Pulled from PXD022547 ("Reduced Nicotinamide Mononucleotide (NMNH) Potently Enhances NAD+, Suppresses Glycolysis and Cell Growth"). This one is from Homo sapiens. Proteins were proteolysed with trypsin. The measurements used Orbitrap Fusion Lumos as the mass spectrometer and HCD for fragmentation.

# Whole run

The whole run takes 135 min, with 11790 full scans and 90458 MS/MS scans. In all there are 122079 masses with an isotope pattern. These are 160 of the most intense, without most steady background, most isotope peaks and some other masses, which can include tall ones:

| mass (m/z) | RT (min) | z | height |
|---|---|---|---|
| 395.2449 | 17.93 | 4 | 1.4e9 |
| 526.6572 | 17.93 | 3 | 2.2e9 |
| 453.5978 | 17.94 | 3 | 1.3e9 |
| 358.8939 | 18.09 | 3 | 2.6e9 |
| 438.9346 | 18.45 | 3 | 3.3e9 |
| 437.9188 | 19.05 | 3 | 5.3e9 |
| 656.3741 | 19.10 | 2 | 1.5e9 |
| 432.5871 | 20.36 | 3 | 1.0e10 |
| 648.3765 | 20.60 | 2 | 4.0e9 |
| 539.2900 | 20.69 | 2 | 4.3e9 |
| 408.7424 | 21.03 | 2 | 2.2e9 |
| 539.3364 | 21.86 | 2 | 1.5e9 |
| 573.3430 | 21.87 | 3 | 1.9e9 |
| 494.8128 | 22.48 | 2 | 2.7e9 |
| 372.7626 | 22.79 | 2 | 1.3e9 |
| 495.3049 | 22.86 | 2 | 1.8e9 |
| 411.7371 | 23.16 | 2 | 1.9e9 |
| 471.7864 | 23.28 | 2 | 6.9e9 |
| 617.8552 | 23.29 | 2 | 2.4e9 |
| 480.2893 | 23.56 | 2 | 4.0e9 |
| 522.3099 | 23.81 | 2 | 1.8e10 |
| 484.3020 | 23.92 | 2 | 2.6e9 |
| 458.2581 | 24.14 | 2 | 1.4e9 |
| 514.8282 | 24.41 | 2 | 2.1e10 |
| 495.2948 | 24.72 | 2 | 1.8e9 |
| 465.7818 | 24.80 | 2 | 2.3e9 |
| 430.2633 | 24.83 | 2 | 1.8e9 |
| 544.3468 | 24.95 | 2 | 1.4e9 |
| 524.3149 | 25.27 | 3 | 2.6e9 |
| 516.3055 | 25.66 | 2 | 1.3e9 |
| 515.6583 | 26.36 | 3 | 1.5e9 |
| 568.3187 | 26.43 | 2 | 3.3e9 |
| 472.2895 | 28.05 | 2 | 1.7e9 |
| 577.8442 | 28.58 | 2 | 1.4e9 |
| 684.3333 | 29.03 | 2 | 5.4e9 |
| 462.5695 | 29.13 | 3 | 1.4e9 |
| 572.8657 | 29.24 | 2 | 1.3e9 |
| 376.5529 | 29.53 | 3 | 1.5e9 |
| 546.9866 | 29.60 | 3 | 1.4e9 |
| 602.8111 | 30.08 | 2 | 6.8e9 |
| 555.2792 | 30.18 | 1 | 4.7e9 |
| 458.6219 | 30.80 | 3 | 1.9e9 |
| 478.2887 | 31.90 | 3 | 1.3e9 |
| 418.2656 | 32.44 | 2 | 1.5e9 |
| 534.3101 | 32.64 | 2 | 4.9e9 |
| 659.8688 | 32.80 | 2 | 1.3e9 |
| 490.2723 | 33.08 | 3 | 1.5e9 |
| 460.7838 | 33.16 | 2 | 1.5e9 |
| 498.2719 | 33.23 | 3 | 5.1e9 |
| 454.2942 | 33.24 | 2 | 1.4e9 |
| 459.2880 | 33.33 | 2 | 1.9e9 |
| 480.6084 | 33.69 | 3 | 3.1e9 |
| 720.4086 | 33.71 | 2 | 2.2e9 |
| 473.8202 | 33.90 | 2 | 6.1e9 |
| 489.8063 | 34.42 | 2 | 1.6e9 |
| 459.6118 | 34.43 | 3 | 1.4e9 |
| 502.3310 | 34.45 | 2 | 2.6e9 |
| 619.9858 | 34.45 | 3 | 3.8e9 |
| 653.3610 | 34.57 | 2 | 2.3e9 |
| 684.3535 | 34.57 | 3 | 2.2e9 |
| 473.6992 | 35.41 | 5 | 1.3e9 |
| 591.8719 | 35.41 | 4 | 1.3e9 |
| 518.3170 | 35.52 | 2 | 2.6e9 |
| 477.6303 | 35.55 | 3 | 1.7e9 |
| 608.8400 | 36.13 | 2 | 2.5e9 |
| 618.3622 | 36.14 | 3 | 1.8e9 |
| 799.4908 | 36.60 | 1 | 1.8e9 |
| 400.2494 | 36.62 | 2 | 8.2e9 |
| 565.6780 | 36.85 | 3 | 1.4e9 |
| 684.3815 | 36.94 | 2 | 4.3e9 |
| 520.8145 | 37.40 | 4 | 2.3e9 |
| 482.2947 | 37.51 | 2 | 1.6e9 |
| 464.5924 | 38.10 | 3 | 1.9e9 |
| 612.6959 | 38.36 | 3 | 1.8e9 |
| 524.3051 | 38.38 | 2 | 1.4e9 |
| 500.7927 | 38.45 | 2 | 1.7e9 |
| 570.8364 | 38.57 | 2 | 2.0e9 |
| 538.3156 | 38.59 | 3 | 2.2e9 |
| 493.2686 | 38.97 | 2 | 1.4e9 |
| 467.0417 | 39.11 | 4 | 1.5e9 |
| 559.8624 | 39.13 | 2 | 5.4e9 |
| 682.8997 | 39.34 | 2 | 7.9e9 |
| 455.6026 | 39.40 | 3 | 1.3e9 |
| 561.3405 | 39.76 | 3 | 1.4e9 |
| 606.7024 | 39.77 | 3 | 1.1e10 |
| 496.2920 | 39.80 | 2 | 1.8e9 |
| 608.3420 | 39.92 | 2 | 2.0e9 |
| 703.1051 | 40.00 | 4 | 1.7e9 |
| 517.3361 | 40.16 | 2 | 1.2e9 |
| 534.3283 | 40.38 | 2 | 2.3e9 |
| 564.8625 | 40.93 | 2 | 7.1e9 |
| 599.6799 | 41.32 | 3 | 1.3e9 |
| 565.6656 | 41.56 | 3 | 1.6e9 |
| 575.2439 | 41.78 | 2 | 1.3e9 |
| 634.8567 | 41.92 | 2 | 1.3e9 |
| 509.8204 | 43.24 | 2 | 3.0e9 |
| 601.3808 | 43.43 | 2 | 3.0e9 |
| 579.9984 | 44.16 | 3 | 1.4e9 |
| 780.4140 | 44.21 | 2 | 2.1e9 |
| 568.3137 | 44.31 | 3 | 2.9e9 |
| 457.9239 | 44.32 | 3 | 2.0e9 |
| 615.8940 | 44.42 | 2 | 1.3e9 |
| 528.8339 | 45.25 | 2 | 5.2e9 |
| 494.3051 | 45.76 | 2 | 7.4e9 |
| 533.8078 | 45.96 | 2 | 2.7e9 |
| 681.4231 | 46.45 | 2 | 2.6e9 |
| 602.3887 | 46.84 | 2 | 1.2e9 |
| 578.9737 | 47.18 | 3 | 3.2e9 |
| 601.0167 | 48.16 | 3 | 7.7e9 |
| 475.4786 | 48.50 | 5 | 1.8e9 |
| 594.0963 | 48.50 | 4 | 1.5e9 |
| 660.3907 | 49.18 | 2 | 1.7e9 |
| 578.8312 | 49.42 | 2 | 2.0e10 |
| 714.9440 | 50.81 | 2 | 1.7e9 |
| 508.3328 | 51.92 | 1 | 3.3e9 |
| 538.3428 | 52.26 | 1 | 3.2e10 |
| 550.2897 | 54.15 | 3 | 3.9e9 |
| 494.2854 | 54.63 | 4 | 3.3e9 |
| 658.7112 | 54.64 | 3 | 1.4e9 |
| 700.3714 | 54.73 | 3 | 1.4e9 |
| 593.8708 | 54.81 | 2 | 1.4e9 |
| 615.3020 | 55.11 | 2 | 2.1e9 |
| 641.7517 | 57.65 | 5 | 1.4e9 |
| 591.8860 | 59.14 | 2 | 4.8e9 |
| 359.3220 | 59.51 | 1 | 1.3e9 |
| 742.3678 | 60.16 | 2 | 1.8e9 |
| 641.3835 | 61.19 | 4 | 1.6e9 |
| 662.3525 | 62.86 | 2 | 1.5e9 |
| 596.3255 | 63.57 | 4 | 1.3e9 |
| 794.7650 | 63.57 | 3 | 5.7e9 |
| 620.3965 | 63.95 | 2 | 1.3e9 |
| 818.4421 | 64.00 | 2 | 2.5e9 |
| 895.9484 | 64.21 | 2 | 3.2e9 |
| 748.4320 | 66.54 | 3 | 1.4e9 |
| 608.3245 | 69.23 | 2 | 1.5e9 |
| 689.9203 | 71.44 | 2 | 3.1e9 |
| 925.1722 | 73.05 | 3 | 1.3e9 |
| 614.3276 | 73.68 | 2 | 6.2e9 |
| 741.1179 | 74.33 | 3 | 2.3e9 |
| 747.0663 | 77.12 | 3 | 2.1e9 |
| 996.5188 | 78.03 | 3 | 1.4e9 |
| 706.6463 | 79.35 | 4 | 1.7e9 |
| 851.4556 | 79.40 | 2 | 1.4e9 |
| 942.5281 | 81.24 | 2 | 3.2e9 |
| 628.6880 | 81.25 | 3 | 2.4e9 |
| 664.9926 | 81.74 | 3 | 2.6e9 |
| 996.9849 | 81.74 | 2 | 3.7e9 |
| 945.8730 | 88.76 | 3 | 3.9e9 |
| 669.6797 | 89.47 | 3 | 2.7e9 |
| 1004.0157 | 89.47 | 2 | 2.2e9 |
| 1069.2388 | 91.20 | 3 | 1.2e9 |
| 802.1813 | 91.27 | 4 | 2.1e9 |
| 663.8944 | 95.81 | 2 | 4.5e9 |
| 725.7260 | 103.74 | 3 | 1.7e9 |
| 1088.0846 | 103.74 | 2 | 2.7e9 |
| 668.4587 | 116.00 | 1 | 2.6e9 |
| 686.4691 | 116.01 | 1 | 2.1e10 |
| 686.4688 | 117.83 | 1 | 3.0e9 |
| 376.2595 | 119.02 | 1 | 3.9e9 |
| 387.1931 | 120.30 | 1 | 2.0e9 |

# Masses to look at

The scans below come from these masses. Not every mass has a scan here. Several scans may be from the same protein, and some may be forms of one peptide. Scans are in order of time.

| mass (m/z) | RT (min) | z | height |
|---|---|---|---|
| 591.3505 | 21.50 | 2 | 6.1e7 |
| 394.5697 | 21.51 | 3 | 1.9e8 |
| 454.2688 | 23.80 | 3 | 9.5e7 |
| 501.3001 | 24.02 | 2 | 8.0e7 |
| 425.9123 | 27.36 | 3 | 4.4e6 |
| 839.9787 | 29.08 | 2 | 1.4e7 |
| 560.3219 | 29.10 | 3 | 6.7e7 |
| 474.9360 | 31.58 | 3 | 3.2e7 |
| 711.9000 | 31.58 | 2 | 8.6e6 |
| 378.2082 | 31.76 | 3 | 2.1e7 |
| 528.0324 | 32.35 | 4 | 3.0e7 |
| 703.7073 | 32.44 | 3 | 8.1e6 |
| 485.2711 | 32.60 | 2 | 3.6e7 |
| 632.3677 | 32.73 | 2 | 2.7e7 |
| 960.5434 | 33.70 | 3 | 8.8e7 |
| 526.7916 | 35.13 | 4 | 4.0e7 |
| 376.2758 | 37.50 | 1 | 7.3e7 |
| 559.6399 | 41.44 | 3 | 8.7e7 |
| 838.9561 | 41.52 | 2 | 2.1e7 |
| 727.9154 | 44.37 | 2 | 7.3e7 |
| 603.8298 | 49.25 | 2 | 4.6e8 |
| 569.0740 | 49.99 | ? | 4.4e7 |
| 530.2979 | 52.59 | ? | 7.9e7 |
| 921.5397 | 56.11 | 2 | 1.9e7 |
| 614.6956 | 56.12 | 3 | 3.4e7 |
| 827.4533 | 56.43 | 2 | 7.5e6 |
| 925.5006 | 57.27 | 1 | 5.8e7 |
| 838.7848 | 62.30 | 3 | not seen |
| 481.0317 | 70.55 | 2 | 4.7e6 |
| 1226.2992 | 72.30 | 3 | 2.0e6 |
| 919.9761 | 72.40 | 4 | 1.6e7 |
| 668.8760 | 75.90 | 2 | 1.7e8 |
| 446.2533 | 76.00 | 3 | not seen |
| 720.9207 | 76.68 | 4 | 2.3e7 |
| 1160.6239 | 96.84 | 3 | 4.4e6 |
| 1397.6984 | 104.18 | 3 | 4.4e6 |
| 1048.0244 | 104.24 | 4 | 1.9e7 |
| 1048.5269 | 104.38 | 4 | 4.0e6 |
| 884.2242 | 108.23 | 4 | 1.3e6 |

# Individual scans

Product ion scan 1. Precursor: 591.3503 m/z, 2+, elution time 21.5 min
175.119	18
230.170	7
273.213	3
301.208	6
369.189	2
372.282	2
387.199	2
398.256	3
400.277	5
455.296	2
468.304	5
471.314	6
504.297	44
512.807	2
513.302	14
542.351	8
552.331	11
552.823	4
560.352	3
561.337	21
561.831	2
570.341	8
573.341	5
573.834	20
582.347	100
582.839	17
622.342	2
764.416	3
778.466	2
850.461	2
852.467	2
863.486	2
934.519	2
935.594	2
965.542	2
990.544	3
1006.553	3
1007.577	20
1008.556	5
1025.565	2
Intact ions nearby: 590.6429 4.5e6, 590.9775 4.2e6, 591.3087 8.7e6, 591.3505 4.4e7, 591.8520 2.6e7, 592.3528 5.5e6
Peak annotations:
mz,ion
582.347,p-H2O++
504.297,b(8)++
1007.577,b(8)+
175.119,y(1)+
582.839,p-NH3++
542.351,b(4)+
230.170,whole tag
301.208,b(1)+
471.314,b(3)+
400.277,b(2)+
398.256,b(6)++
273.213,a(1)+
764.416,y(7)-H2O+
863.486,y(8)-H2O+
372.282,a(2)+
369.189,y(3)-H2O+
387.199,y(3)+
622.342,y(5)-H2O+
Suggested sequence: (tmt)-AVAAPRPDR - 0.99
Protein: Cold shock domain-containing protein E1 (CSDE1, O75534)

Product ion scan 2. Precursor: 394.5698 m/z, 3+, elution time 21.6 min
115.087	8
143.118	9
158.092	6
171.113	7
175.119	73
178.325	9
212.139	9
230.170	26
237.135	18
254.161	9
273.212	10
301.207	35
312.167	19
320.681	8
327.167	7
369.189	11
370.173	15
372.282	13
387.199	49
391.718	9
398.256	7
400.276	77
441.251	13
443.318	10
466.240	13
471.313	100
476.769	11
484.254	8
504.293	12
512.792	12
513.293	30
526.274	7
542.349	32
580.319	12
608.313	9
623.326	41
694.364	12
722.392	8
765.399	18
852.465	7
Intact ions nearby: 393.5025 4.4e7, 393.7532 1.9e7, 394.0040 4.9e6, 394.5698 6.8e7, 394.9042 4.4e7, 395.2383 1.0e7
Same neutral mass as scan 1, at another charge and at about the same time. Recurring here: scan 1's b(1)+, b(2)+, b(3)+, b(4)+, b(6)++, b(8)++, y(1)+ and y(3)+.
Peak annotations:
mz,ion
471.313,b(3)+
400.276,b(2)+
175.119,y(1)+
387.199,y(3)+
623.326,y(5)-NH3+
301.207,b(1)+
542.349,b(4)+
230.170,whole tag
312.167,y(5)-NH3++
765.399,y(7)-NH3+
370.173,y(3)-NH3+
372.282,a(2)+
441.251,y(8)++
466.240,internal-PRPD
694.364,y(6)-NH3+
504.293,b(8)++
369.189,y(3)-H2O+
443.318,a(3)+
273.212,a(1)+
143.118,internal-VA-CO
254.161,internal-PR
391.718,y(7)++
320.681,y(5)++
398.256,b(6)++
171.113,internal-VA
526.274,y(4)-NH3+
158.092,y(1)-NH3+
Suggested sequence: (tmt)-AVAAPRPDR - 0.99
Protein: Cold shock domain-containing protein E1 (CSDE1, O75534)

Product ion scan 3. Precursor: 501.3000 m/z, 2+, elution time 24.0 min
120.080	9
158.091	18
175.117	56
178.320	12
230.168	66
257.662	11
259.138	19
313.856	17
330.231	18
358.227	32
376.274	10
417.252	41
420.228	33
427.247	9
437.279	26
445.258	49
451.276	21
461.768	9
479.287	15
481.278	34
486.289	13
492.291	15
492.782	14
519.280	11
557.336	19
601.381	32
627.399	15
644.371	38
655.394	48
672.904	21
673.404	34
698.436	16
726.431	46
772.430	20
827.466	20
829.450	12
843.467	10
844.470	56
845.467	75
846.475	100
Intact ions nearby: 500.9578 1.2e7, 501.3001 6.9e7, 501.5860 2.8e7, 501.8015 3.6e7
Peak annotations:
mz,ion
230.168,whole tag
175.117,y(1)+
445.258,b(2)+
655.394,b(4)+
726.431,b(5)+
644.371,y(6)+
358.227,b(1)+
557.336,y(5)+
259.138,y(2)-NH3+
330.231,a(1)+
158.091,y(1)-NH3+
698.436,a(5)+
492.291,p-H2O++
627.399,a(4)+
492.782,p-NH3++
427.247,b(2)-H2O+
Suggested sequence: (tmt)-QSPLATR - 0.99
Protein: Peroxisomal membrane protein PEX14 (PEX14, O75381)

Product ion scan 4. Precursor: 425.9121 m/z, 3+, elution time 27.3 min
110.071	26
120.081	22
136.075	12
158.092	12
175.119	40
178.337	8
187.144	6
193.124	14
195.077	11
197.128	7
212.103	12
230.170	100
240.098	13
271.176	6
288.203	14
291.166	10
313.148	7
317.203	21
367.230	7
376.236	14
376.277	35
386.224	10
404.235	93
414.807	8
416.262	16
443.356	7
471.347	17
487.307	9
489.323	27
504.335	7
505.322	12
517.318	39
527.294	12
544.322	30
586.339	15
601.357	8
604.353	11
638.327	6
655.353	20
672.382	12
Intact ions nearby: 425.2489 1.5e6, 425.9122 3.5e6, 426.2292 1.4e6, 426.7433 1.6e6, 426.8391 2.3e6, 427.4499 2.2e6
Peak annotations:
mz,ion
230.170,whole tag
404.235,b(2)+
175.119,y(1)+
517.318,b(3)+
544.322,y(4)+
489.323,a(3)+
317.203,b(1)+
655.353,y(5)-NH3+
416.262,y(3)+
586.339,b(4)-H2O+
376.236,a(2)+
288.203,y(2)+
527.294,y(4)-NH3+
158.092,y(1)-NH3+
672.382,y(5)+
604.353,b(4)+
386.224,b(2)-H2O+
271.176,y(2)-NH3+
Suggested sequence: (tmt)-SSLSQQQLR - 0.99
Protein: Chondroitin sulfate proteoglycan 4 (CSPG4, Q6UVK1)

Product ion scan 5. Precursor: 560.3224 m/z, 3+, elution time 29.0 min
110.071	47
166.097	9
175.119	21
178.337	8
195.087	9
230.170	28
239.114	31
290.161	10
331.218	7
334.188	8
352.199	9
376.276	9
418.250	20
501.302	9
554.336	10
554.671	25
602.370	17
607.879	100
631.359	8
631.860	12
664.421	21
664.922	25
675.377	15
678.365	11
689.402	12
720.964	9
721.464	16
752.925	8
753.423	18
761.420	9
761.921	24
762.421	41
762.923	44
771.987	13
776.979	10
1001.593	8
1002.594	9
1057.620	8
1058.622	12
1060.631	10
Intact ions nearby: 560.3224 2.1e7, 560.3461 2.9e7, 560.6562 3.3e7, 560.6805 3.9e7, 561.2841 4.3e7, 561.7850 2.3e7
Peak annotations:
mz,ion
230.170,whole tag
175.119,y(1)+
418.250,b(2)+
631.860,y(9)++ isotope
678.365,b(4)+
501.302,y(7)++
1002.594,y(7)+ isotope
631.359,y(9)++
1001.593,y(7)+
752.925,b(10)++
331.218,b(1)+
Suggested sequence: (tmt)-TSPYPGSK(tmt)VER - 0.90
Protein: ADP-ribose pyrophosphatase, mitochondrial (NUDT9, Q9BW91)

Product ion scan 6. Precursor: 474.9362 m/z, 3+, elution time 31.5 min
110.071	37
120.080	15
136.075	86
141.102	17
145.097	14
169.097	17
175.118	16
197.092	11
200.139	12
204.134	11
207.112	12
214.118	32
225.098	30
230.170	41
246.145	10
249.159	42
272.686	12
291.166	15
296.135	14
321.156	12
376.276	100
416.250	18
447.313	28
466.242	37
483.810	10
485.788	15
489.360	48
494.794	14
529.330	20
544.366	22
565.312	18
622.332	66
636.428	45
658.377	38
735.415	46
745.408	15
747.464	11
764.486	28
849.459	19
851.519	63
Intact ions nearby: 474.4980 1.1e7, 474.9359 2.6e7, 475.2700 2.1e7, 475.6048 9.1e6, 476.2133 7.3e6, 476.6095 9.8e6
Peak annotations:
mz,ion
376.276,y(1)+
136.075,imm Y
851.519,y(5)+
489.360,y(2)+
636.428,y(3)+
249.159,a(2)+
230.170,whole tag
110.071,imm H
225.098,internal-SH
764.486,y(4)+
565.312,y(8)-NH3++
485.788,y(6)-H2O++
120.080,imm F
494.794,y(6)++
296.135,internal-ASH
321.156,b(6)-H2O++
747.464,y(4)-NH3+
Suggested sequence: LYASHSQFIK(tmt) - 0.99
Protein: ADP-ribose pyrophosphatase, mitochondrial (NUDT9, Q9BW91)

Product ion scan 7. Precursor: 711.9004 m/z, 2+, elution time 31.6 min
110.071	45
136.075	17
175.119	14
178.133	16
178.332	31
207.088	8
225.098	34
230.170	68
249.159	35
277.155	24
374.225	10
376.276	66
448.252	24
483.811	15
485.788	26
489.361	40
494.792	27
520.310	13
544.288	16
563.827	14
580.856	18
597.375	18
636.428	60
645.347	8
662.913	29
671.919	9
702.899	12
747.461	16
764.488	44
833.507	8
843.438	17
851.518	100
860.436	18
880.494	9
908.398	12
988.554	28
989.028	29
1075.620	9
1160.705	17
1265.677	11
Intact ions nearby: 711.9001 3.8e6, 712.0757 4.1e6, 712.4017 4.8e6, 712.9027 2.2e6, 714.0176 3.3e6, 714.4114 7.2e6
Same neutral mass as scan 6, in a different charge state and at about the same time. Recurring here: scan 6's y(1)+, y(2)+, y(3)+, y(4)+, y(5)+ and y(6)++.
Peak annotations:
mz,ion
851.518,y(5)+
230.170,whole tag
376.276,y(1)+
636.428,y(3)+
110.071,imm H
764.488,y(4)+
489.361,y(2)+
249.159,a(2)+
225.098,internal-SH
494.792,y(6)++
485.788,y(6)-H2O++
277.155,b(2)+
136.075,imm Y
747.461,y(4)-NH3+
702.899,p-H2O++
1075.620,y(7)+
833.507,y(5)-H2O+
207.088,internal-SH-H2O
Suggested sequence: LYASHSQFIK(tmt) - 0.99
Protein: ADP-ribose pyrophosphatase, mitochondrial (NUDT9, Q9BW91)

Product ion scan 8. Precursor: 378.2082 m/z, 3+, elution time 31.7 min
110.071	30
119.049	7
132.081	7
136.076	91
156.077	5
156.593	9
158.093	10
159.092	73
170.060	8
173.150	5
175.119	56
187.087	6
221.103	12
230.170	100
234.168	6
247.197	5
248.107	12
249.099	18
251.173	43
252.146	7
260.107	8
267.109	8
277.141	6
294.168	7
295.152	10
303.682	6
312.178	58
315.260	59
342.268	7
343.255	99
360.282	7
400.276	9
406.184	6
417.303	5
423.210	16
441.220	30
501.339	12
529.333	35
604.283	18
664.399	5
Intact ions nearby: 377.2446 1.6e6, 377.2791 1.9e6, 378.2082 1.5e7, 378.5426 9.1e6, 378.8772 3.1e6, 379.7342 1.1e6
Peak annotations: nothing assigned
Suggested sequence: none found

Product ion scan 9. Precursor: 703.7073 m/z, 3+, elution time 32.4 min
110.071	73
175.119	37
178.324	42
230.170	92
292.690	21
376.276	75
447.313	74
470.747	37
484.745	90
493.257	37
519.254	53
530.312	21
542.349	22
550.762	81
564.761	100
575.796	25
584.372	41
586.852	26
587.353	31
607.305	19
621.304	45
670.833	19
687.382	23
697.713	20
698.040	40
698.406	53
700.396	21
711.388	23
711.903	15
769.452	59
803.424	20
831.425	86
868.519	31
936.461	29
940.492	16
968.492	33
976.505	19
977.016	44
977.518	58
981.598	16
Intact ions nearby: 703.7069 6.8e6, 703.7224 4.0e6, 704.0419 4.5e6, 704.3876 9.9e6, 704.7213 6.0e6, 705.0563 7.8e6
Peak annotations:
mz,ion
564.761,b(7)++
230.170,whole tag
484.745,b(6)++
831.425,b(5)+
376.276,y(1)+
447.313,y(2)+
110.071,imm H
769.452,y(5)+
698.406,y(4)+
621.304,b(8)++
584.372,y(3)+
698.040,p-NH3+++
968.492,b(6)+
868.519,y(6)+
542.349,b(3)+
292.690,y(3)++
697.713,p-H2O+++
803.424,a(5)+
670.833,b(9)++
940.492,a(6)+
981.598,y(7)+
Suggested sequence: (tmt)-VNVC(cam)EHC(cam)LVANHAK(tmt) - 0.99
Protein: Zinc finger protein-like 1 (ZFPL1, O95159)

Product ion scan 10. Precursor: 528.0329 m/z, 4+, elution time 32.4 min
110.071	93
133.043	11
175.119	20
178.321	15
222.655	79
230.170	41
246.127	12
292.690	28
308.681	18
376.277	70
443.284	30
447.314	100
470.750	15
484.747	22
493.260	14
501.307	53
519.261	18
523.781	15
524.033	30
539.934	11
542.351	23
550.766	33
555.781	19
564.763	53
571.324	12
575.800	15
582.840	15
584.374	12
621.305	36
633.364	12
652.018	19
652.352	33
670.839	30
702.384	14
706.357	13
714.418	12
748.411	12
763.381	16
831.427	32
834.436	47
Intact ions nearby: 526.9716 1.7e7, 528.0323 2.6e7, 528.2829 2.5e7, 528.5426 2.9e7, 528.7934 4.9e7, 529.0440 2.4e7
The same neutral mass as scan 9, at another charge and at about the same time. Recurring here: that scan's b(6)++, b(7)++, b(8)++, b(9)++, y(1)+, y(2)+, y(3)+ and y(3)++.
Peak annotations:
mz,ion
447.314,y(2)+
110.071,imm H
376.277,y(1)+
564.763,b(7)++
230.170,whole tag
621.305,b(8)++
831.427,b(5)+
443.284,b(2)+
524.033,p-NH3++++ isotope
670.839,b(9)++
292.690,y(3)++
542.351,b(3)+
484.747,b(6)++
763.381,b(11)++
523.781,p-NH3++++
702.384,b(4)+
706.357,b(10)++
571.324,y(8)++
584.374,y(3)+
133.043,imm C(cam)
Suggested sequence: (tmt)-VNVC(cam)EHC(cam)LVANHAK(tmt) - 0.99
Protein: Zinc finger protein-like 1 (ZFPL1, O95159)

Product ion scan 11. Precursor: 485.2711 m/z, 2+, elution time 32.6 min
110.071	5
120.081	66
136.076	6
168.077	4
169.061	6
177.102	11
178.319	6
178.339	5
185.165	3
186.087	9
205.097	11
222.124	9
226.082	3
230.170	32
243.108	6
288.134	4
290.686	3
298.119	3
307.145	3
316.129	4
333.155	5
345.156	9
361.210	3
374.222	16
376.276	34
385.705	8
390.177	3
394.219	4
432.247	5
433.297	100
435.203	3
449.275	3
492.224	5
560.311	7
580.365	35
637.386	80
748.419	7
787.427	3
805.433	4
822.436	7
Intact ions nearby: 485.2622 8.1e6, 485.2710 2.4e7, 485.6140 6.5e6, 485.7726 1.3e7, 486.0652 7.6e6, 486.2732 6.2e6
Peak annotations:
mz,ion
433.297,y(2)+
637.386,y(4)+
120.081,imm F
580.365,y(3)+
376.276,y(1)+
230.170,whole tag
177.102,a(2)+
205.097,b(2)+
186.087,internal-GQ
748.419,y(5)-NH3+
243.108,internal-GQG
333.155,b(3)+
316.129,b(3)-NH3+
805.433,y(6)-NH3+
390.177,b(4)+
Suggested sequence: FGQGFGK(tmt) - 0.95
Protein: STING ER exit protein (STEEP1, Q9H5V9)

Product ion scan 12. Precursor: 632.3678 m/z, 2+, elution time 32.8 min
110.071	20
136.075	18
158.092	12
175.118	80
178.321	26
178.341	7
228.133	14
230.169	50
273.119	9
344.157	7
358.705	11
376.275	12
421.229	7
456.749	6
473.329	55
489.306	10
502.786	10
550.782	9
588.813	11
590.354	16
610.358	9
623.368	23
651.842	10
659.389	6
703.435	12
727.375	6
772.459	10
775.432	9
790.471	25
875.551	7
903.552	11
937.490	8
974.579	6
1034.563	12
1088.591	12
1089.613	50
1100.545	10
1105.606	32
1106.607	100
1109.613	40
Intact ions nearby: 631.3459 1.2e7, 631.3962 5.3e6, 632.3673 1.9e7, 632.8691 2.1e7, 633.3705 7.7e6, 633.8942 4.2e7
Peak annotations:
mz,ion
175.118,y(1)+
230.169,whole tag
1089.613,b(8)+
790.471,b(5)+
623.368,p-H2O++
590.354,b(3)+
158.092,y(1)-NH3+
703.435,b(4)+
903.552,b(6)+
772.459,b(5)-H2O+
489.306,b(2)+
775.432,y(7)+
273.119,y(2)-NH3+
344.157,y(3)-NH3+
974.579,b(7)+
Suggested sequence: (tmt)-KMTLSLADR - 0.50 / K(tmt)MTLSLADR - 0.40
Protein: RNA polymerase-associated protein LEO1 (LEO1, Q8WVC0)

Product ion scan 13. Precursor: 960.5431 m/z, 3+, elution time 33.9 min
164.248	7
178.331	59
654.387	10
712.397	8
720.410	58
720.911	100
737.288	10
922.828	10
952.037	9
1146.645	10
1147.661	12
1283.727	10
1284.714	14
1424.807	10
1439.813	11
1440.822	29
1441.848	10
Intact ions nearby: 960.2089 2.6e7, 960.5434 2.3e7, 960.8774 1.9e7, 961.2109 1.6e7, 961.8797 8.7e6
Peak annotations: nothing assigned
Suggested sequence: unassigned

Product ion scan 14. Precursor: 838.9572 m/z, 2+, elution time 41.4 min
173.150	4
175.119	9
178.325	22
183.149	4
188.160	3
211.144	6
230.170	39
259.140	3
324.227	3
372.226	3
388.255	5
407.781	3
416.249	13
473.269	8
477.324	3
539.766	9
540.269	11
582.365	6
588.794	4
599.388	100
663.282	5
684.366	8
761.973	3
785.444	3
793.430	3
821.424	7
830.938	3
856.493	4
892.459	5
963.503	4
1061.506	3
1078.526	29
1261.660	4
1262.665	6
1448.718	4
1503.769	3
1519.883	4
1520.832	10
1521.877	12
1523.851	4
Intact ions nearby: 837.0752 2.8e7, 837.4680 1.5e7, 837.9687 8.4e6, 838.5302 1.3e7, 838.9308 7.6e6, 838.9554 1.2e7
Peak annotations:
mz,ion
599.388,y(5)+
230.170,whole tag
1078.526,b(8)+
416.249,b(1)+
540.269,b(8)++ isotope
175.119,y(1)+
539.766,b(8)++
473.269,b(2)+
684.366,b(4)+
821.424,b(5)+
582.365,y(5)-NH3+
1262.665,y(12)+ isotope
211.144,internal-PI
388.255,a(1)+
892.459,b(6)+
183.149,internal-PI-CO
1261.660,y(12)+
963.503,b(7)+
856.493,y(8)+
793.430,a(5)+
785.444,y(7)+
372.226,y(3)-NH3+
324.227,internal-PII
259.140,y(2)-NH3+
1061.506,b(8)-NH3+
Suggested sequence: (tmt)-WGPNHAADPIITR - 0.99
Protein: ADP-ribose pyrophosphatase, mitochondrial (NUDT9, Q9BW91)

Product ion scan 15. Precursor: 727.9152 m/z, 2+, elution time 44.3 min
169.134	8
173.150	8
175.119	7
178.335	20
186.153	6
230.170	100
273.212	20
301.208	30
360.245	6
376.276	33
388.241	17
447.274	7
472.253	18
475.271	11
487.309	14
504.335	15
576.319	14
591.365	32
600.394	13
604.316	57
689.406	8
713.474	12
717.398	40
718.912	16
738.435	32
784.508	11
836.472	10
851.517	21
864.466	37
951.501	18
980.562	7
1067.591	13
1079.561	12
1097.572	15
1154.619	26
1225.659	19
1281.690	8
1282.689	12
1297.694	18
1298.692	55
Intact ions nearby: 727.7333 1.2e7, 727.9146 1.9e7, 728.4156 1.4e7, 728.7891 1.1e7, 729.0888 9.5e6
Peak annotations:
mz,ion
230.170,whole tag
604.316,b(4)+
717.398,b(5)+
864.466,b(6)+
376.276,y(1)+
738.435,y(4)+
591.365,y(3)+
301.208,b(1)+
1154.619,y(8)+
851.517,y(5)+
273.212,a(1)+
951.501,b(7)+
388.241,b(2)+
718.912,p-H2O++
504.335,y(2)+
576.319,a(4)+
487.309,y(2)-NH3+
1067.591,y(7)+
1079.561,b(8)+
475.271,b(3)+
836.472,a(6)+
689.406,a(5)+
980.562,y(6)+
447.274,a(3)+
360.245,a(2)+
Suggested sequence: (tmt)-ASSELFSQK(tmt) - 0.99
Protein: Hydroxymethylglutaryl-CoA synthase, cytoplasmic (HMGCS1, Q01581)

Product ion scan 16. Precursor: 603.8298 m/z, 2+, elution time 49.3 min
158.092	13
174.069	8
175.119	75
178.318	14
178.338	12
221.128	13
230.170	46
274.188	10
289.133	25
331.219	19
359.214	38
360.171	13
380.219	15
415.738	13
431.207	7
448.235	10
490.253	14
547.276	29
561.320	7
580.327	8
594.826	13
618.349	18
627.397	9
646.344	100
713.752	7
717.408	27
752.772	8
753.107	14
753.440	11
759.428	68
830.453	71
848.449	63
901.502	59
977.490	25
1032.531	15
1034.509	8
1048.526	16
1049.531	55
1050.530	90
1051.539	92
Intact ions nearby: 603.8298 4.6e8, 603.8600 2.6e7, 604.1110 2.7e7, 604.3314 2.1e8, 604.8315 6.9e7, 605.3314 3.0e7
Peak annotations:
mz,ion
646.344,b(4)+
175.119,y(1)+
759.428,b(5)+
848.449,y(8)+
901.502,b(7)+
230.170,whole tag
359.214,b(1)+
547.276,b(3)+
717.408,y(7)+
289.133,y(2)-NH3+
331.219,a(1)+
618.349,a(4)+
490.253,b(2)+
158.092,y(1)-NH3+
594.826,p-H2O++
360.171,y(3)-NH3+
448.235,y(4)+
561.320,y(5)+
431.207,y(4)-NH3+
Suggested sequence: (tmt)-EMGVIAAMR - 0.99
Protein: Cold shock domain-containing protein E1 (CSDE1, O75534)

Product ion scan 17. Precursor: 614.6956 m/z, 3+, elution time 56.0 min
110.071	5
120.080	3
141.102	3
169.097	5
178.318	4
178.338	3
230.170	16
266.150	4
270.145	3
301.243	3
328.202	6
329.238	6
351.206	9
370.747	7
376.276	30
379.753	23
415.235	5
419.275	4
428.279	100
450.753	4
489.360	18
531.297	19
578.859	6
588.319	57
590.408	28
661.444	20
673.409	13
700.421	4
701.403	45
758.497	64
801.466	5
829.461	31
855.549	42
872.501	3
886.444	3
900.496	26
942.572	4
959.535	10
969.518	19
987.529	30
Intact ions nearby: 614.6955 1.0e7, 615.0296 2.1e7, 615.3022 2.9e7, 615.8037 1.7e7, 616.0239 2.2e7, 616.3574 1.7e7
Peak annotations:
mz,ion
428.279,y(6)++
758.497,y(5)+
588.319,b(4)+
701.403,b(5)+
855.549,y(6)+
829.461,b(6)+
376.276,y(1)+
987.529,b(8)+
590.408,y(3)+
900.496,b(7)+
379.753,y(5)++
661.444,y(4)+
969.518,b(8)-H2O+
531.297,b(3)+
489.360,y(2)+
230.170,whole tag
673.409,a(5)+
959.535,a(8)+
370.747,y(5)-H2O++
329.238,b(1)+
801.466,a(6)+
169.097,internal-PA
266.150,internal-PPA
419.275,y(6)-H2O++
270.145,internal-PAT
141.102,internal-PA-CO
872.501,a(7)+
301.243,a(1)+
Suggested sequence: (tmt)-VSDGLQASPPATLK(tmt) - 0.99
Protein: Chondroitin sulfate proteoglycan 4 (CSPG4, Q6UVK1)

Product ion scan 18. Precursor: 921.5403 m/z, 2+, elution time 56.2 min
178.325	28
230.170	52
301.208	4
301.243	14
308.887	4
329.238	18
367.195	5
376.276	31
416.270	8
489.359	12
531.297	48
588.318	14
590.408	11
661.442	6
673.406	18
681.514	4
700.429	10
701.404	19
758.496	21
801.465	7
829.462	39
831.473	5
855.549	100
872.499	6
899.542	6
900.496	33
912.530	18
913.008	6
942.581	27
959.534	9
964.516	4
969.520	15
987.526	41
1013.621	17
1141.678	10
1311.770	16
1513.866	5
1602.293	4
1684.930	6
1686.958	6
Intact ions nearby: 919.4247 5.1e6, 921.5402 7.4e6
Same neutral mass as scan 17, in a different charge state and at about the same time. The peaks in common include that scan's b(7)+, b(8)+, y(1)+, y(2)+, y(3)+, y(4)+, y(5)+ and y(6)+.
Peak annotations:
mz,ion
855.549,y(6)+
230.170,whole tag
531.297,b(3)+
987.526,b(8)+
829.462,b(6)+
900.496,b(7)+
376.276,y(1)+
942.581,y(7)+
758.496,y(5)+
701.404,b(5)+
912.530,p-H2O++
329.238,b(1)+
673.406,a(5)+
1013.621,y(8)+
1311.770,y(11)+
969.520,b(8)-H2O+
588.318,b(4)+
301.243,a(1)+
489.359,y(2)+
590.408,y(3)+
1141.678,y(9)+
959.534,a(8)+
416.270,b(2)+
801.465,a(6)+
872.499,a(7)+
661.442,y(4)+
367.195,internal-PPAT
Suggested sequence: (tmt)-VSDGLQASPPATLK(tmt) - 0.99
Protein: Chondroitin sulfate proteoglycan 4 (CSPG4, Q6UVK1)

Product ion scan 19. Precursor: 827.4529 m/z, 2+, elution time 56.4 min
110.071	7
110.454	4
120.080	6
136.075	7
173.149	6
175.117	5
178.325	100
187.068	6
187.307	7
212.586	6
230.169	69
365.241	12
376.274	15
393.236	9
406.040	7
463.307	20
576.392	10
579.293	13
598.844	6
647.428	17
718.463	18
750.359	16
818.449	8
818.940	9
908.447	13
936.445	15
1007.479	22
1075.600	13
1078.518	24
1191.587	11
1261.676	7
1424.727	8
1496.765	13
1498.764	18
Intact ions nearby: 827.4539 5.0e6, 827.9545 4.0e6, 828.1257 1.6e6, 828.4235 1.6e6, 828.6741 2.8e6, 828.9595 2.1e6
Peak annotations:
mz,ion
230.169,whole tag
1078.518,b(8)+
1007.479,b(7)+
463.307,y(2)+
718.463,y(5)+
647.428,y(4)+
750.359,b(5)+
936.445,b(6)+
376.274,y(1)+
1075.600,y(8)+
579.293,b(3)+
908.447,a(6)+
365.241,a(1)+
1191.587,b(9)+
576.392,y(3)+
393.236,b(1)+
818.940,p-NH3++
818.449,p-H2O++
1261.676,y(10)+
136.075,imm Y
Suggested sequence: (tmt)-YGEGNWAAISK(tmt) - 0.99
Protein: Telomeric repeat-binding factor 2 (TERF2, Q15554)

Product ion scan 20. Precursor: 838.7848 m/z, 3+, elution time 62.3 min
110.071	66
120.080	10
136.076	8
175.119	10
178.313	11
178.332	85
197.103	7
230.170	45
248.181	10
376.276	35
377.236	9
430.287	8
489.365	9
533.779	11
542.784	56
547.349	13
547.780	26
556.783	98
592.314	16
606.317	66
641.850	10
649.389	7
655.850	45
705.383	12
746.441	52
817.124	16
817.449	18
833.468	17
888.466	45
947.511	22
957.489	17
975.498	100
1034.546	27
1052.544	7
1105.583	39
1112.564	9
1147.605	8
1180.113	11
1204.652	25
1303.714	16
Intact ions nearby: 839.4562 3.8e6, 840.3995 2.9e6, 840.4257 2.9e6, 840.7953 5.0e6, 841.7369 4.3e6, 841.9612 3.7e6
Peak annotations:
mz,ion
975.498,b(7)+
556.783,b(8)++
110.071,imm H
606.317,b(9)++
746.441,y(4)+
230.170,whole tag
888.466,b(6)+
655.850,b(10)++
1105.583,y(8)+
376.276,y(1)+
1034.546,y(7)+
547.780,b(8)-H2O++
1204.652,y(9)+
947.511,y(6)+
957.489,b(7)-H2O+
833.468,y(5)+
1303.714,y(10)+
547.349,b(3)+
705.383,b(11)++
120.080,imm F
1112.564,b(8)+
377.236,b(1)+
489.365,y(2)+
649.389,y(3)+
Suggested sequence: (tmt)-FLGPEDSHVVVASNSPC(cam)LK(tmt) - 0.99
Protein: Transducin beta-like protein 3 (TBL3, Q12788)

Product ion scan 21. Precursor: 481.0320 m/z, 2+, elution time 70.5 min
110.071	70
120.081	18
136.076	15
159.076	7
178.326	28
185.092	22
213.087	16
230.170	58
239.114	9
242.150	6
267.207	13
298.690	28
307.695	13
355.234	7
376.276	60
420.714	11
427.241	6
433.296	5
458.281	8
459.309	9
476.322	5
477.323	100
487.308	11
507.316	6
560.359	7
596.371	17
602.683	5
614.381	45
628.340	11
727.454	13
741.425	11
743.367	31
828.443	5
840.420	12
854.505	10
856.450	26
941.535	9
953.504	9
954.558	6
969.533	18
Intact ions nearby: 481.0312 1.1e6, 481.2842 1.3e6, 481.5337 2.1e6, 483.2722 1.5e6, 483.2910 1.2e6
Peak annotations: nothing assigned
Suggested sequence: unknown

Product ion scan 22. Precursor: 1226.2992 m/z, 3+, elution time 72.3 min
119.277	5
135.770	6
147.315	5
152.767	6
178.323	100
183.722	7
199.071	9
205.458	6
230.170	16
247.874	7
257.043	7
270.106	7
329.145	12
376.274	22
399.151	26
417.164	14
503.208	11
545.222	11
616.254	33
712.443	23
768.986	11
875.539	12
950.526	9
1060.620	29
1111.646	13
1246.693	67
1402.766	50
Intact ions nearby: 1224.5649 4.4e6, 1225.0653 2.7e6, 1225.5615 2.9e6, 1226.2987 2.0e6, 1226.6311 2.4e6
Peak annotations:
mz,ion
1246.693,y(22)++
1402.766,y(25)++
616.254,b(6)+
1060.620,y(18)++
399.151,b(4)-H2O+
712.443,y(11)++
376.274,y(1)+
230.170,whole tag
417.164,b(4)+
875.539,y(14)++
329.145,internal-EQA
545.222,b(5)+
768.986,y(12)++
270.106,b(3)-H2O+
Suggested sequence: (ac)-ASSEQAEQPSQPSSTPGSENVLPREPLIATAVK(tmt) - 0.90
Protein: Peroxisomal membrane protein PEX14 (PEX14, O75381)

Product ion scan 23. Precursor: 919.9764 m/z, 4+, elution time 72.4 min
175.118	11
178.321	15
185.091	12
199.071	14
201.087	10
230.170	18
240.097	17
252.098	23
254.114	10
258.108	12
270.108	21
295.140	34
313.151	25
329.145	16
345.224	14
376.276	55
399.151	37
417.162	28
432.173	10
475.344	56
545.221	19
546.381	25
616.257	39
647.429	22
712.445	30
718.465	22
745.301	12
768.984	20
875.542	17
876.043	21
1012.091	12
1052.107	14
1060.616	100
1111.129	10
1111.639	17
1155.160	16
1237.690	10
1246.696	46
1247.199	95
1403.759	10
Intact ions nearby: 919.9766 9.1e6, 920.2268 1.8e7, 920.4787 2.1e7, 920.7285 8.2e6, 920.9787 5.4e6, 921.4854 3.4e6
The same neutral mass as scan 22, in a different charge state and at about the same time. The peaks in common include that scan's b(5)+, b(6)+, y(1)+, y(11)++, y(12)++, y(14)++, y(18)++ and y(22)++.
Peak annotations:
mz,ion
1060.616,y(18)++
1247.199,y(22)++ isotope
475.344,y(2)+
376.276,y(1)+
1246.696,y(22)++
616.257,b(6)+
399.151,b(4)-H2O+
295.140,internal-QPS-H2O
712.445,y(11)++
417.162,b(4)+
313.151,internal-QPS
546.381,y(3)+
647.429,y(4)+
718.465,y(5)+
876.043,y(14)++ isotope
270.108,b(3)-H2O+
768.984,y(12)++
545.221,b(5)+
230.170,whole tag
875.542,y(14)++
240.097,internal-EQ-H2O
329.145,internal-EQA
1052.107,y(18)-NH3++
1012.091,y(17)++
258.108,internal-EQ
185.091,internal-PS
745.301,b(7)+
1237.690,y(22)-H2O++
432.173,internal-SSEQ
201.087,b(2)+
Suggested sequence: (ac)-ASSEQAEQPSQPSSTPGSENVLPREPLIATAVK(tmt) - 0.99
Protein: Peroxisomal membrane protein PEX14 (PEX14, O75381)

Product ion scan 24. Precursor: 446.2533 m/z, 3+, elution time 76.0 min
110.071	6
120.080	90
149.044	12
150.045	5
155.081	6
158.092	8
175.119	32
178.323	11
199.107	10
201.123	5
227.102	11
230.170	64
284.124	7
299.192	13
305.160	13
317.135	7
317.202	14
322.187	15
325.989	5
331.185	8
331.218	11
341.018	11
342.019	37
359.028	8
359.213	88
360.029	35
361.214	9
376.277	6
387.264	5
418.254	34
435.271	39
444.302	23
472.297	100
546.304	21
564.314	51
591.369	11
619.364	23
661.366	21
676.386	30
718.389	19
Peak annotations:
mz,ion
472.297,b(2)+
120.080,imm F
359.213,b(1)+
230.170,whole tag
564.314,y(4)+
435.271,y(3)+
175.119,y(1)+
676.386,b(4)+
619.364,b(3)+
444.302,a(2)+
661.366,y(5)+
546.304,y(4)-H2O+
718.389,y(6)+
322.187,y(2)+
305.160,y(2)-NH3+
591.369,a(3)+
331.218,a(1)+
227.102,internal-PE
199.107,internal-PE-CO
331.185,y(5)++
158.092,y(1)-NH3+
284.124,internal-GPE
155.081,internal-GP
Suggested sequence: (tmt)-ELFGPELFR - 0.99
Protein: Replication factor C subunit 4 (RFC4, P35249)

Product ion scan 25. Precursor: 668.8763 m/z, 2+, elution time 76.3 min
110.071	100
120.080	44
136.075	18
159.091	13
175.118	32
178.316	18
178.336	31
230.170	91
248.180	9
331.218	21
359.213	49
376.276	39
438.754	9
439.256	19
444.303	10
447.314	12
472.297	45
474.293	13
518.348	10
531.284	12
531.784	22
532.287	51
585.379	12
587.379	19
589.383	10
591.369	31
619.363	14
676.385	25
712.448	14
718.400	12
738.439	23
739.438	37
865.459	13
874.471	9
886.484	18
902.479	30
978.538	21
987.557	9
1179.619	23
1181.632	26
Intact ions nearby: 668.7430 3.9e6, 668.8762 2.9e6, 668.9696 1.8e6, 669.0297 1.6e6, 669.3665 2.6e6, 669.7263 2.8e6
The same neutral mass as scan 24, at another charge and at about the same time. The peaks in common include scan 24's b(1)+, b(2)+, b(3)+, b(4)+ and y(1)+.
Peak annotations:
mz,ion
230.170,whole tag
359.213,b(1)+
472.297,b(2)+
120.080,imm F
175.118,y(1)+
591.369,a(3)+
902.479,b(6)+
676.385,b(4)+
978.538,y(8)+
331.218,a(1)+
619.363,b(3)+
865.459,y(7)+
444.303,a(2)+
Suggested sequence: (tmt)-ELFGPELFR - 0.99
Protein: Replication factor C subunit 4 (RFC4, P35249)

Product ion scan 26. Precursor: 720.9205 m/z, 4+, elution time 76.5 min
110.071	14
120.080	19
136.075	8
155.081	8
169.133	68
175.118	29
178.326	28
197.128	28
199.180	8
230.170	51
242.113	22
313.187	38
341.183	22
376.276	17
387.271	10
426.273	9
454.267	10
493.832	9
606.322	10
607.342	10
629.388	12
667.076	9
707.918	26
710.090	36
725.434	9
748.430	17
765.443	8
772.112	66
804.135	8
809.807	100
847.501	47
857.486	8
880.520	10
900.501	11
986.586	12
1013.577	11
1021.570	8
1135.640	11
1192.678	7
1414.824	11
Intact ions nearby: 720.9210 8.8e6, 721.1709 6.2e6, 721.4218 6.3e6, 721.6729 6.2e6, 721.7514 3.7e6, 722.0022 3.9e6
Peak annotations:
mz,ion
809.807,y(17)+++
169.133,internal-PV-CO
772.112,y(16)+++
230.170,whole tag
847.501,y(18)+++
313.187,a(4)+
710.090,y(14)+++
175.118,y(1)+
197.128,internal-PV
707.918,y(10)++
242.113,b(3)+
341.183,b(4)+
748.430,y(15)+++
1414.824,y(10)+
387.271,y(3)+
880.520,y(19)+++
454.267,b(5)+
426.273,a(5)+
493.832,y(6)++
667.076,y(13)+++
155.081,internal-GP
Suggested sequence: SGPVILADEIK(tmt)NPAMEK(tmt)LELVR - 0.99
Protein: Arfaptin-1 (ARFIP1, P53367)

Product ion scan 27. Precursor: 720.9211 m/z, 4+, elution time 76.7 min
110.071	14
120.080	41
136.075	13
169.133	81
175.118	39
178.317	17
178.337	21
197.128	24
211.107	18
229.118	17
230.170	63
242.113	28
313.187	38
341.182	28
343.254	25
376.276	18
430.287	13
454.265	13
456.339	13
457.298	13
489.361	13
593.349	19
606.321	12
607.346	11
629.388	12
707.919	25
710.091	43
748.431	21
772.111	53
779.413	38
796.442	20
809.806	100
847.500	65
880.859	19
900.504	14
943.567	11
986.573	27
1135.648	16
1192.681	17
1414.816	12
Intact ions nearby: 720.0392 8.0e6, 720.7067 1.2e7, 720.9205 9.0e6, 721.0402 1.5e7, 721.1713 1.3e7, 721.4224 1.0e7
The same precursor as scan 26 and at about the same time. The peaks in common include scan 26's y(1)+, y(10)+, y(10)++, y(14)+++, y(15)+++, y(16)+++, y(17)+++ and y(18)+++.
Peak annotations:
mz,ion
809.806,y(17)+++
169.133,internal-PV-CO
847.500,y(18)+++
230.170,whole tag
772.111,y(16)+++
710.091,y(14)+++
175.118,y(1)+
313.187,a(4)+
341.182,b(4)+
242.113,b(3)+
707.919,y(10)++
197.128,internal-PV
748.431,y(15)+++
454.265,b(5)+
1414.816,y(10)+
943.567,y(12)++
Suggested sequence: SGPVILADEIK(tmt)NPAMEK(tmt)LELVR - 0.90
Protein: Arfaptin-1 (ARFIP1, P53367)

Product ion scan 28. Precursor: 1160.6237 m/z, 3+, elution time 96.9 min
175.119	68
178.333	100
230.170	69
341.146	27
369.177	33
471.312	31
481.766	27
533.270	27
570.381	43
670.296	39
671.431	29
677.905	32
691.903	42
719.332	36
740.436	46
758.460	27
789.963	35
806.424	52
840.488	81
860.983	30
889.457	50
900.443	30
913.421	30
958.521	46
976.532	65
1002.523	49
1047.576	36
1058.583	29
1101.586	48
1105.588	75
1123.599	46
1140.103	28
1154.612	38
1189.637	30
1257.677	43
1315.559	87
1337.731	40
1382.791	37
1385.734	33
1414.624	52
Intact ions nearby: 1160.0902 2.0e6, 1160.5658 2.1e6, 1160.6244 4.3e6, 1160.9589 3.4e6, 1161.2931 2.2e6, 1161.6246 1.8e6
Peak annotations:
mz,ion
840.488,b(13)++
1105.588,y(23)++
230.170,whole tag
175.119,y(1)+
806.424,b(5)+
1002.523,y(10)+
1101.586,y(11)+
740.436,b(11)++
1257.677,y(13)+
691.903,b(10)++
1154.612,p-NH3+++
1382.791,b(10)+
1047.576,b(17)++
719.332,y(7)+
789.963,b(12)++
1385.734,y(15)+
1189.637,b(21)++
900.443,y(19)++
1058.583,b(7)-NH3+
1140.103,b(20)++
481.766,b(6)++
533.270,y(5)+
Suggested sequence: (tmt)-QGLYDRLPPLPVTPGMEGAGVVIAVGEGVSDR as its M+1 isotope - 0.90
Protein: Synaptic vesicle membrane protein VAT-1 homolog (VAT1, Q99536)

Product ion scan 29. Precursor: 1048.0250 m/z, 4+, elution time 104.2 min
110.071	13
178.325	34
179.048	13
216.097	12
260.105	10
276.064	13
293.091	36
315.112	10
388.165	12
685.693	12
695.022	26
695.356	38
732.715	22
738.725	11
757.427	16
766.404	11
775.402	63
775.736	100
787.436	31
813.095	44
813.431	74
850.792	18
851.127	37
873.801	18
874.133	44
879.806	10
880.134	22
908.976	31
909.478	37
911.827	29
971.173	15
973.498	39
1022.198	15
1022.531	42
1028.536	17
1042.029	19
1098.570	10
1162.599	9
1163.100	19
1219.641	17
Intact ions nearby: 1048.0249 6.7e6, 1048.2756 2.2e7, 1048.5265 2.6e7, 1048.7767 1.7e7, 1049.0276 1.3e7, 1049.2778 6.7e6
Peak annotations:
mz,ion
775.736,b(17)+++ isotope
813.431,b(18)+++ isotope
775.402,b(17)+++
813.095,b(18)+++
973.498,b(14)++
695.356,b(15)+++ isotope
909.478,b(13)++ isotope
851.127,b(19)+++ isotope
293.091,y(2)+
787.436,b(10)++
908.976,b(13)++
695.022,b(15)+++
732.715,b(16)+++
880.134,b(20)+++ isotope
1163.100,b(17)++ isotope
1042.029,b(15)++
850.792,b(19)+++
757.427,b(5)+
110.071,imm H
276.064,y(2)-NH3+
179.048,y(1)+
388.165,internal-MQQ
1098.570,b(16)++
879.806,b(20)+++
1162.599,b(17)++
Suggested sequence: (tmt)-LAEVDK(tmt)C(cam)LADGADEHLQLISLC(cam)ATVMQQLSQNC(cam) - 0.90
Protein: Replication factor C subunit 4 (RFC4, P35249)

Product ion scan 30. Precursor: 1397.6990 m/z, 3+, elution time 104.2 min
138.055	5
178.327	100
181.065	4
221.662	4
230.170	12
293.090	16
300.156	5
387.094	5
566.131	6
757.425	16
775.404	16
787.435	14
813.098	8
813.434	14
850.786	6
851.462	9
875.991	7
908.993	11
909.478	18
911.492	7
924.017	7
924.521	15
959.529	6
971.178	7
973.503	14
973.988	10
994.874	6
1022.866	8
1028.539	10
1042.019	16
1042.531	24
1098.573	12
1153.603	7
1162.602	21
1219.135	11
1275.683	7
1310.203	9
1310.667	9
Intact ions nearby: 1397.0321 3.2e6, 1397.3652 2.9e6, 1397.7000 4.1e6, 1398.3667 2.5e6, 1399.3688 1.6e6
Peak annotations:
mz,ion
1162.602,b(17)++
1042.019,b(15)++
293.090,y(2)+
757.425,b(5)+
787.435,b(10)++
973.503,b(14)++
230.170,whole tag
1098.573,b(16)++
908.993,b(13)++
1219.135,b(18)++
851.462,b(12)++
1310.203,b(20)-H2O++
1310.667,b(20)-NH3++
1153.603,b(17)-H2O++
1275.683,b(19)++
300.156,internal-AEV
Suggested sequence: (tmt)-LAEVDK(tmt)C(cam)LADGADEHLQLISLC(cam)ATVMQQLSQNC(cam) as its M+2 isotope - 0.90
Protein: Replication factor C subunit 4 (RFC4, P35249)

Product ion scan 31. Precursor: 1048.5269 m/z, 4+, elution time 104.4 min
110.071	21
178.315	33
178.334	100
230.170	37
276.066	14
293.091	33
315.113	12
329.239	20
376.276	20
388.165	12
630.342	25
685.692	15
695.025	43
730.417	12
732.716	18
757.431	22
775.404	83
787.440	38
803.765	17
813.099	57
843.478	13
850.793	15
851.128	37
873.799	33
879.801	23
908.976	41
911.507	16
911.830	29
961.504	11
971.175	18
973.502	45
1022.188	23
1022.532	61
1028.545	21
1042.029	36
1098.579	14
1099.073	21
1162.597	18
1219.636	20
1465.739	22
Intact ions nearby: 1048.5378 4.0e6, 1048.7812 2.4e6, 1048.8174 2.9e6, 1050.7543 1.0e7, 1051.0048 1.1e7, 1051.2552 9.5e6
Peak annotations:
mz,ion
775.404,b(17)+++
813.099,b(18)+++
973.502,b(14)++
695.025,b(15)+++
908.976,b(13)++
787.440,b(10)++
851.128,b(19)+++ isotope
230.170,whole tag
1042.029,b(15)++
293.091,y(2)+
879.801,b(20)+++
757.431,b(5)+
1099.073,b(16)++ isotope
110.071,imm H
1162.597,b(17)++
732.716,b(16)+++
850.793,b(19)+++
1098.579,b(16)++
276.066,y(2)-NH3+
388.165,internal-MQQ
Suggested sequence: (tmt)-LAEVDK(tmt)C(cam)LADGADEHLQLISLC(cam)ATVMQQLSQNC(cam) as its M+2 isotope - 0.90
Protein: Replication factor C subunit 4 (RFC4, P35249)

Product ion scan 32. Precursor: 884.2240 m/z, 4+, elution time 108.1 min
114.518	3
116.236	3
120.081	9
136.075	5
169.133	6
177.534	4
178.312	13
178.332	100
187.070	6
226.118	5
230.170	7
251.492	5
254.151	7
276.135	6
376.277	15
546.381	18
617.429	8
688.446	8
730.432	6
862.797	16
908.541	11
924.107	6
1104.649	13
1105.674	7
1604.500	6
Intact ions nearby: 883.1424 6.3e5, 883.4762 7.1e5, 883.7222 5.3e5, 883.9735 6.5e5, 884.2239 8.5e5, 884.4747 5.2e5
Peak annotations: nothing assigned
Suggested sequence: not identified

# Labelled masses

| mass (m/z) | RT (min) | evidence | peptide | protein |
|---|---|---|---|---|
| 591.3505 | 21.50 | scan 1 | (tmt)-AVAAPRPDR | CSDE1 |
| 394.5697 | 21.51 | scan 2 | (tmt)-AVAAPRPDR | CSDE1 |
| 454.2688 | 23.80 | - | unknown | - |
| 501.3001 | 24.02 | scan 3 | (tmt)-QSPLATR | PEX14 |
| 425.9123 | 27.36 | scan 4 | (tmt)-SSLSQQQLR | CSPG4 |
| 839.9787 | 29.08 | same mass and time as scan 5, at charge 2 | (tmt)-TSPYPGSK(tmt)VER | NUDT9 |
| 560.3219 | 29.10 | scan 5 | (tmt)-TSPYPGSK(tmt)VER | NUDT9 |
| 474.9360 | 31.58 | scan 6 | LYASHSQFIK(tmt) | NUDT9 |
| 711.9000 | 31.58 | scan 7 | LYASHSQFIK(tmt) | NUDT9 |
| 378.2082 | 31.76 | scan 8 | unknown | - |
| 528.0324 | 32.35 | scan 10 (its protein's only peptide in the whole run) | (tmt)-VNVC(cam)EHC(cam)LVANHAK(tmt) | ZFPL1 (rests on one peptide) |
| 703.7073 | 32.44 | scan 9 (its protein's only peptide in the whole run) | (tmt)-VNVC(cam)EHC(cam)LVANHAK(tmt) | ZFPL1 (rests on one peptide) |
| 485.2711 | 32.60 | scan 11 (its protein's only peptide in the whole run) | FGQGFGK(tmt) | STEEP1 (rests on one peptide) |
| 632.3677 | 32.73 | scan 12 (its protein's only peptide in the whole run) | (tmt)-KMTLSLADR (site uncertain) | LEO1 (rests on one peptide) |
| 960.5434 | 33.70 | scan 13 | unknown | - |
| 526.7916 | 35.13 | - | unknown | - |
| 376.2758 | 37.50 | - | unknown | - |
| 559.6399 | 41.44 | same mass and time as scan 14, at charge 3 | (tmt)-WGPNHAADPIITR | NUDT9 |
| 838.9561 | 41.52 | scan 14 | (tmt)-WGPNHAADPIITR | NUDT9 |
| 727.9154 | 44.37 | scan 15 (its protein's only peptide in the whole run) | (tmt)-ASSELFSQK(tmt) | HMGCS1 (rests on one peptide) |
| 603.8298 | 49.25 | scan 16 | (tmt)-EMGVIAAMR | CSDE1 |
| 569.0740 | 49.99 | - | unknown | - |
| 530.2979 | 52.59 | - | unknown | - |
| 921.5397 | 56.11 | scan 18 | (tmt)-VSDGLQASPPATLK(tmt) | CSPG4 |
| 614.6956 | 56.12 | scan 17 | (tmt)-VSDGLQASPPATLK(tmt) | CSPG4 |
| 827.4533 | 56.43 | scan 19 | (tmt)-YGEGNWAAISK(tmt) | TERF2 |
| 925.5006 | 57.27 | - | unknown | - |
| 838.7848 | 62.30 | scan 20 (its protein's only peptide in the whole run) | (tmt)-FLGPEDSHVVVASNSPC(cam)LK(tmt) | TBL3 (rests on one peptide) |
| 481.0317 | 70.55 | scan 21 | unknown | - |
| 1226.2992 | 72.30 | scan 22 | (ac)-ASSEQAEQPSQPSSTPGSENVLPREPLIATAVK(tmt) | PEX14 |
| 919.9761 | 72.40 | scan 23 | (ac)-ASSEQAEQPSQPSSTPGSENVLPREPLIATAVK(tmt) | PEX14 |
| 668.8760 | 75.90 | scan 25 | (tmt)-ELFGPELFR | RFC4 |
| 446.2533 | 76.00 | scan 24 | (tmt)-ELFGPELFR | RFC4 |
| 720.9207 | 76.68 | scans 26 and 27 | SGPVILADEIK(tmt)NPAMEK(tmt)LELVR | ARFIP1 |
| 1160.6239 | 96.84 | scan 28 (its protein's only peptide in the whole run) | (tmt)-QGLYDRLPPLPVTPGMEGAGVVIAVGEGVSDR as its M+1 isotope | VAT1 (rests on one peptide) |
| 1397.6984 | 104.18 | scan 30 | (tmt)-LAEVDK(tmt)C(cam)LADGADEHLQLISLC(cam)ATVMQQLSQNC(cam) as its M+2 isotope | RFC4 |
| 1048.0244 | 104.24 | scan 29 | (tmt)-LAEVDK(tmt)C(cam)LADGADEHLQLISLC(cam)ATVMQQLSQNC(cam) | RFC4 |
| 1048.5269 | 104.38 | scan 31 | (tmt)-LAEVDK(tmt)C(cam)LADGADEHLQLISLC(cam)ATVMQQLSQNC(cam) as its M+2 isotope | RFC4 |
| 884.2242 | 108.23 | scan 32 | unknown | - |

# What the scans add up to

- Scans 1, 2 and 16: 2 peptides of Cold shock domain-containing protein E1 (CSDE1, O75534). These scans cover residues 349-357 and 744-752 of its 798 residues.
- Scans 3, 22 and 23: 2 peptides of Peroxisomal membrane protein PEX14 (PEX14, O75381). These scans cover residues 2-34 and 43-49 of its 377 residues.
- Scans 4, 17 and 18: 2 peptides of Chondroitin sulfate proteoglycan 4 (CSPG4, Q6UVK1). These scans cover residues 642-655 and 1959-1967 of its 2322 residues.
- Scans 5, 6, 7 and 14: 3 peptides of ADP-ribose pyrophosphatase, mitochondrial (NUDT9, Q9BW91). These scans cover residues 67-77, 165-177 and 320-329 of its 350 residues.
- Scans 24, 25, 29, 30 and 31: 2 peptides of Replication factor C subunit 4 (RFC4, P35249). These scans cover residues 94-102 and 331-363 of its 363 residues.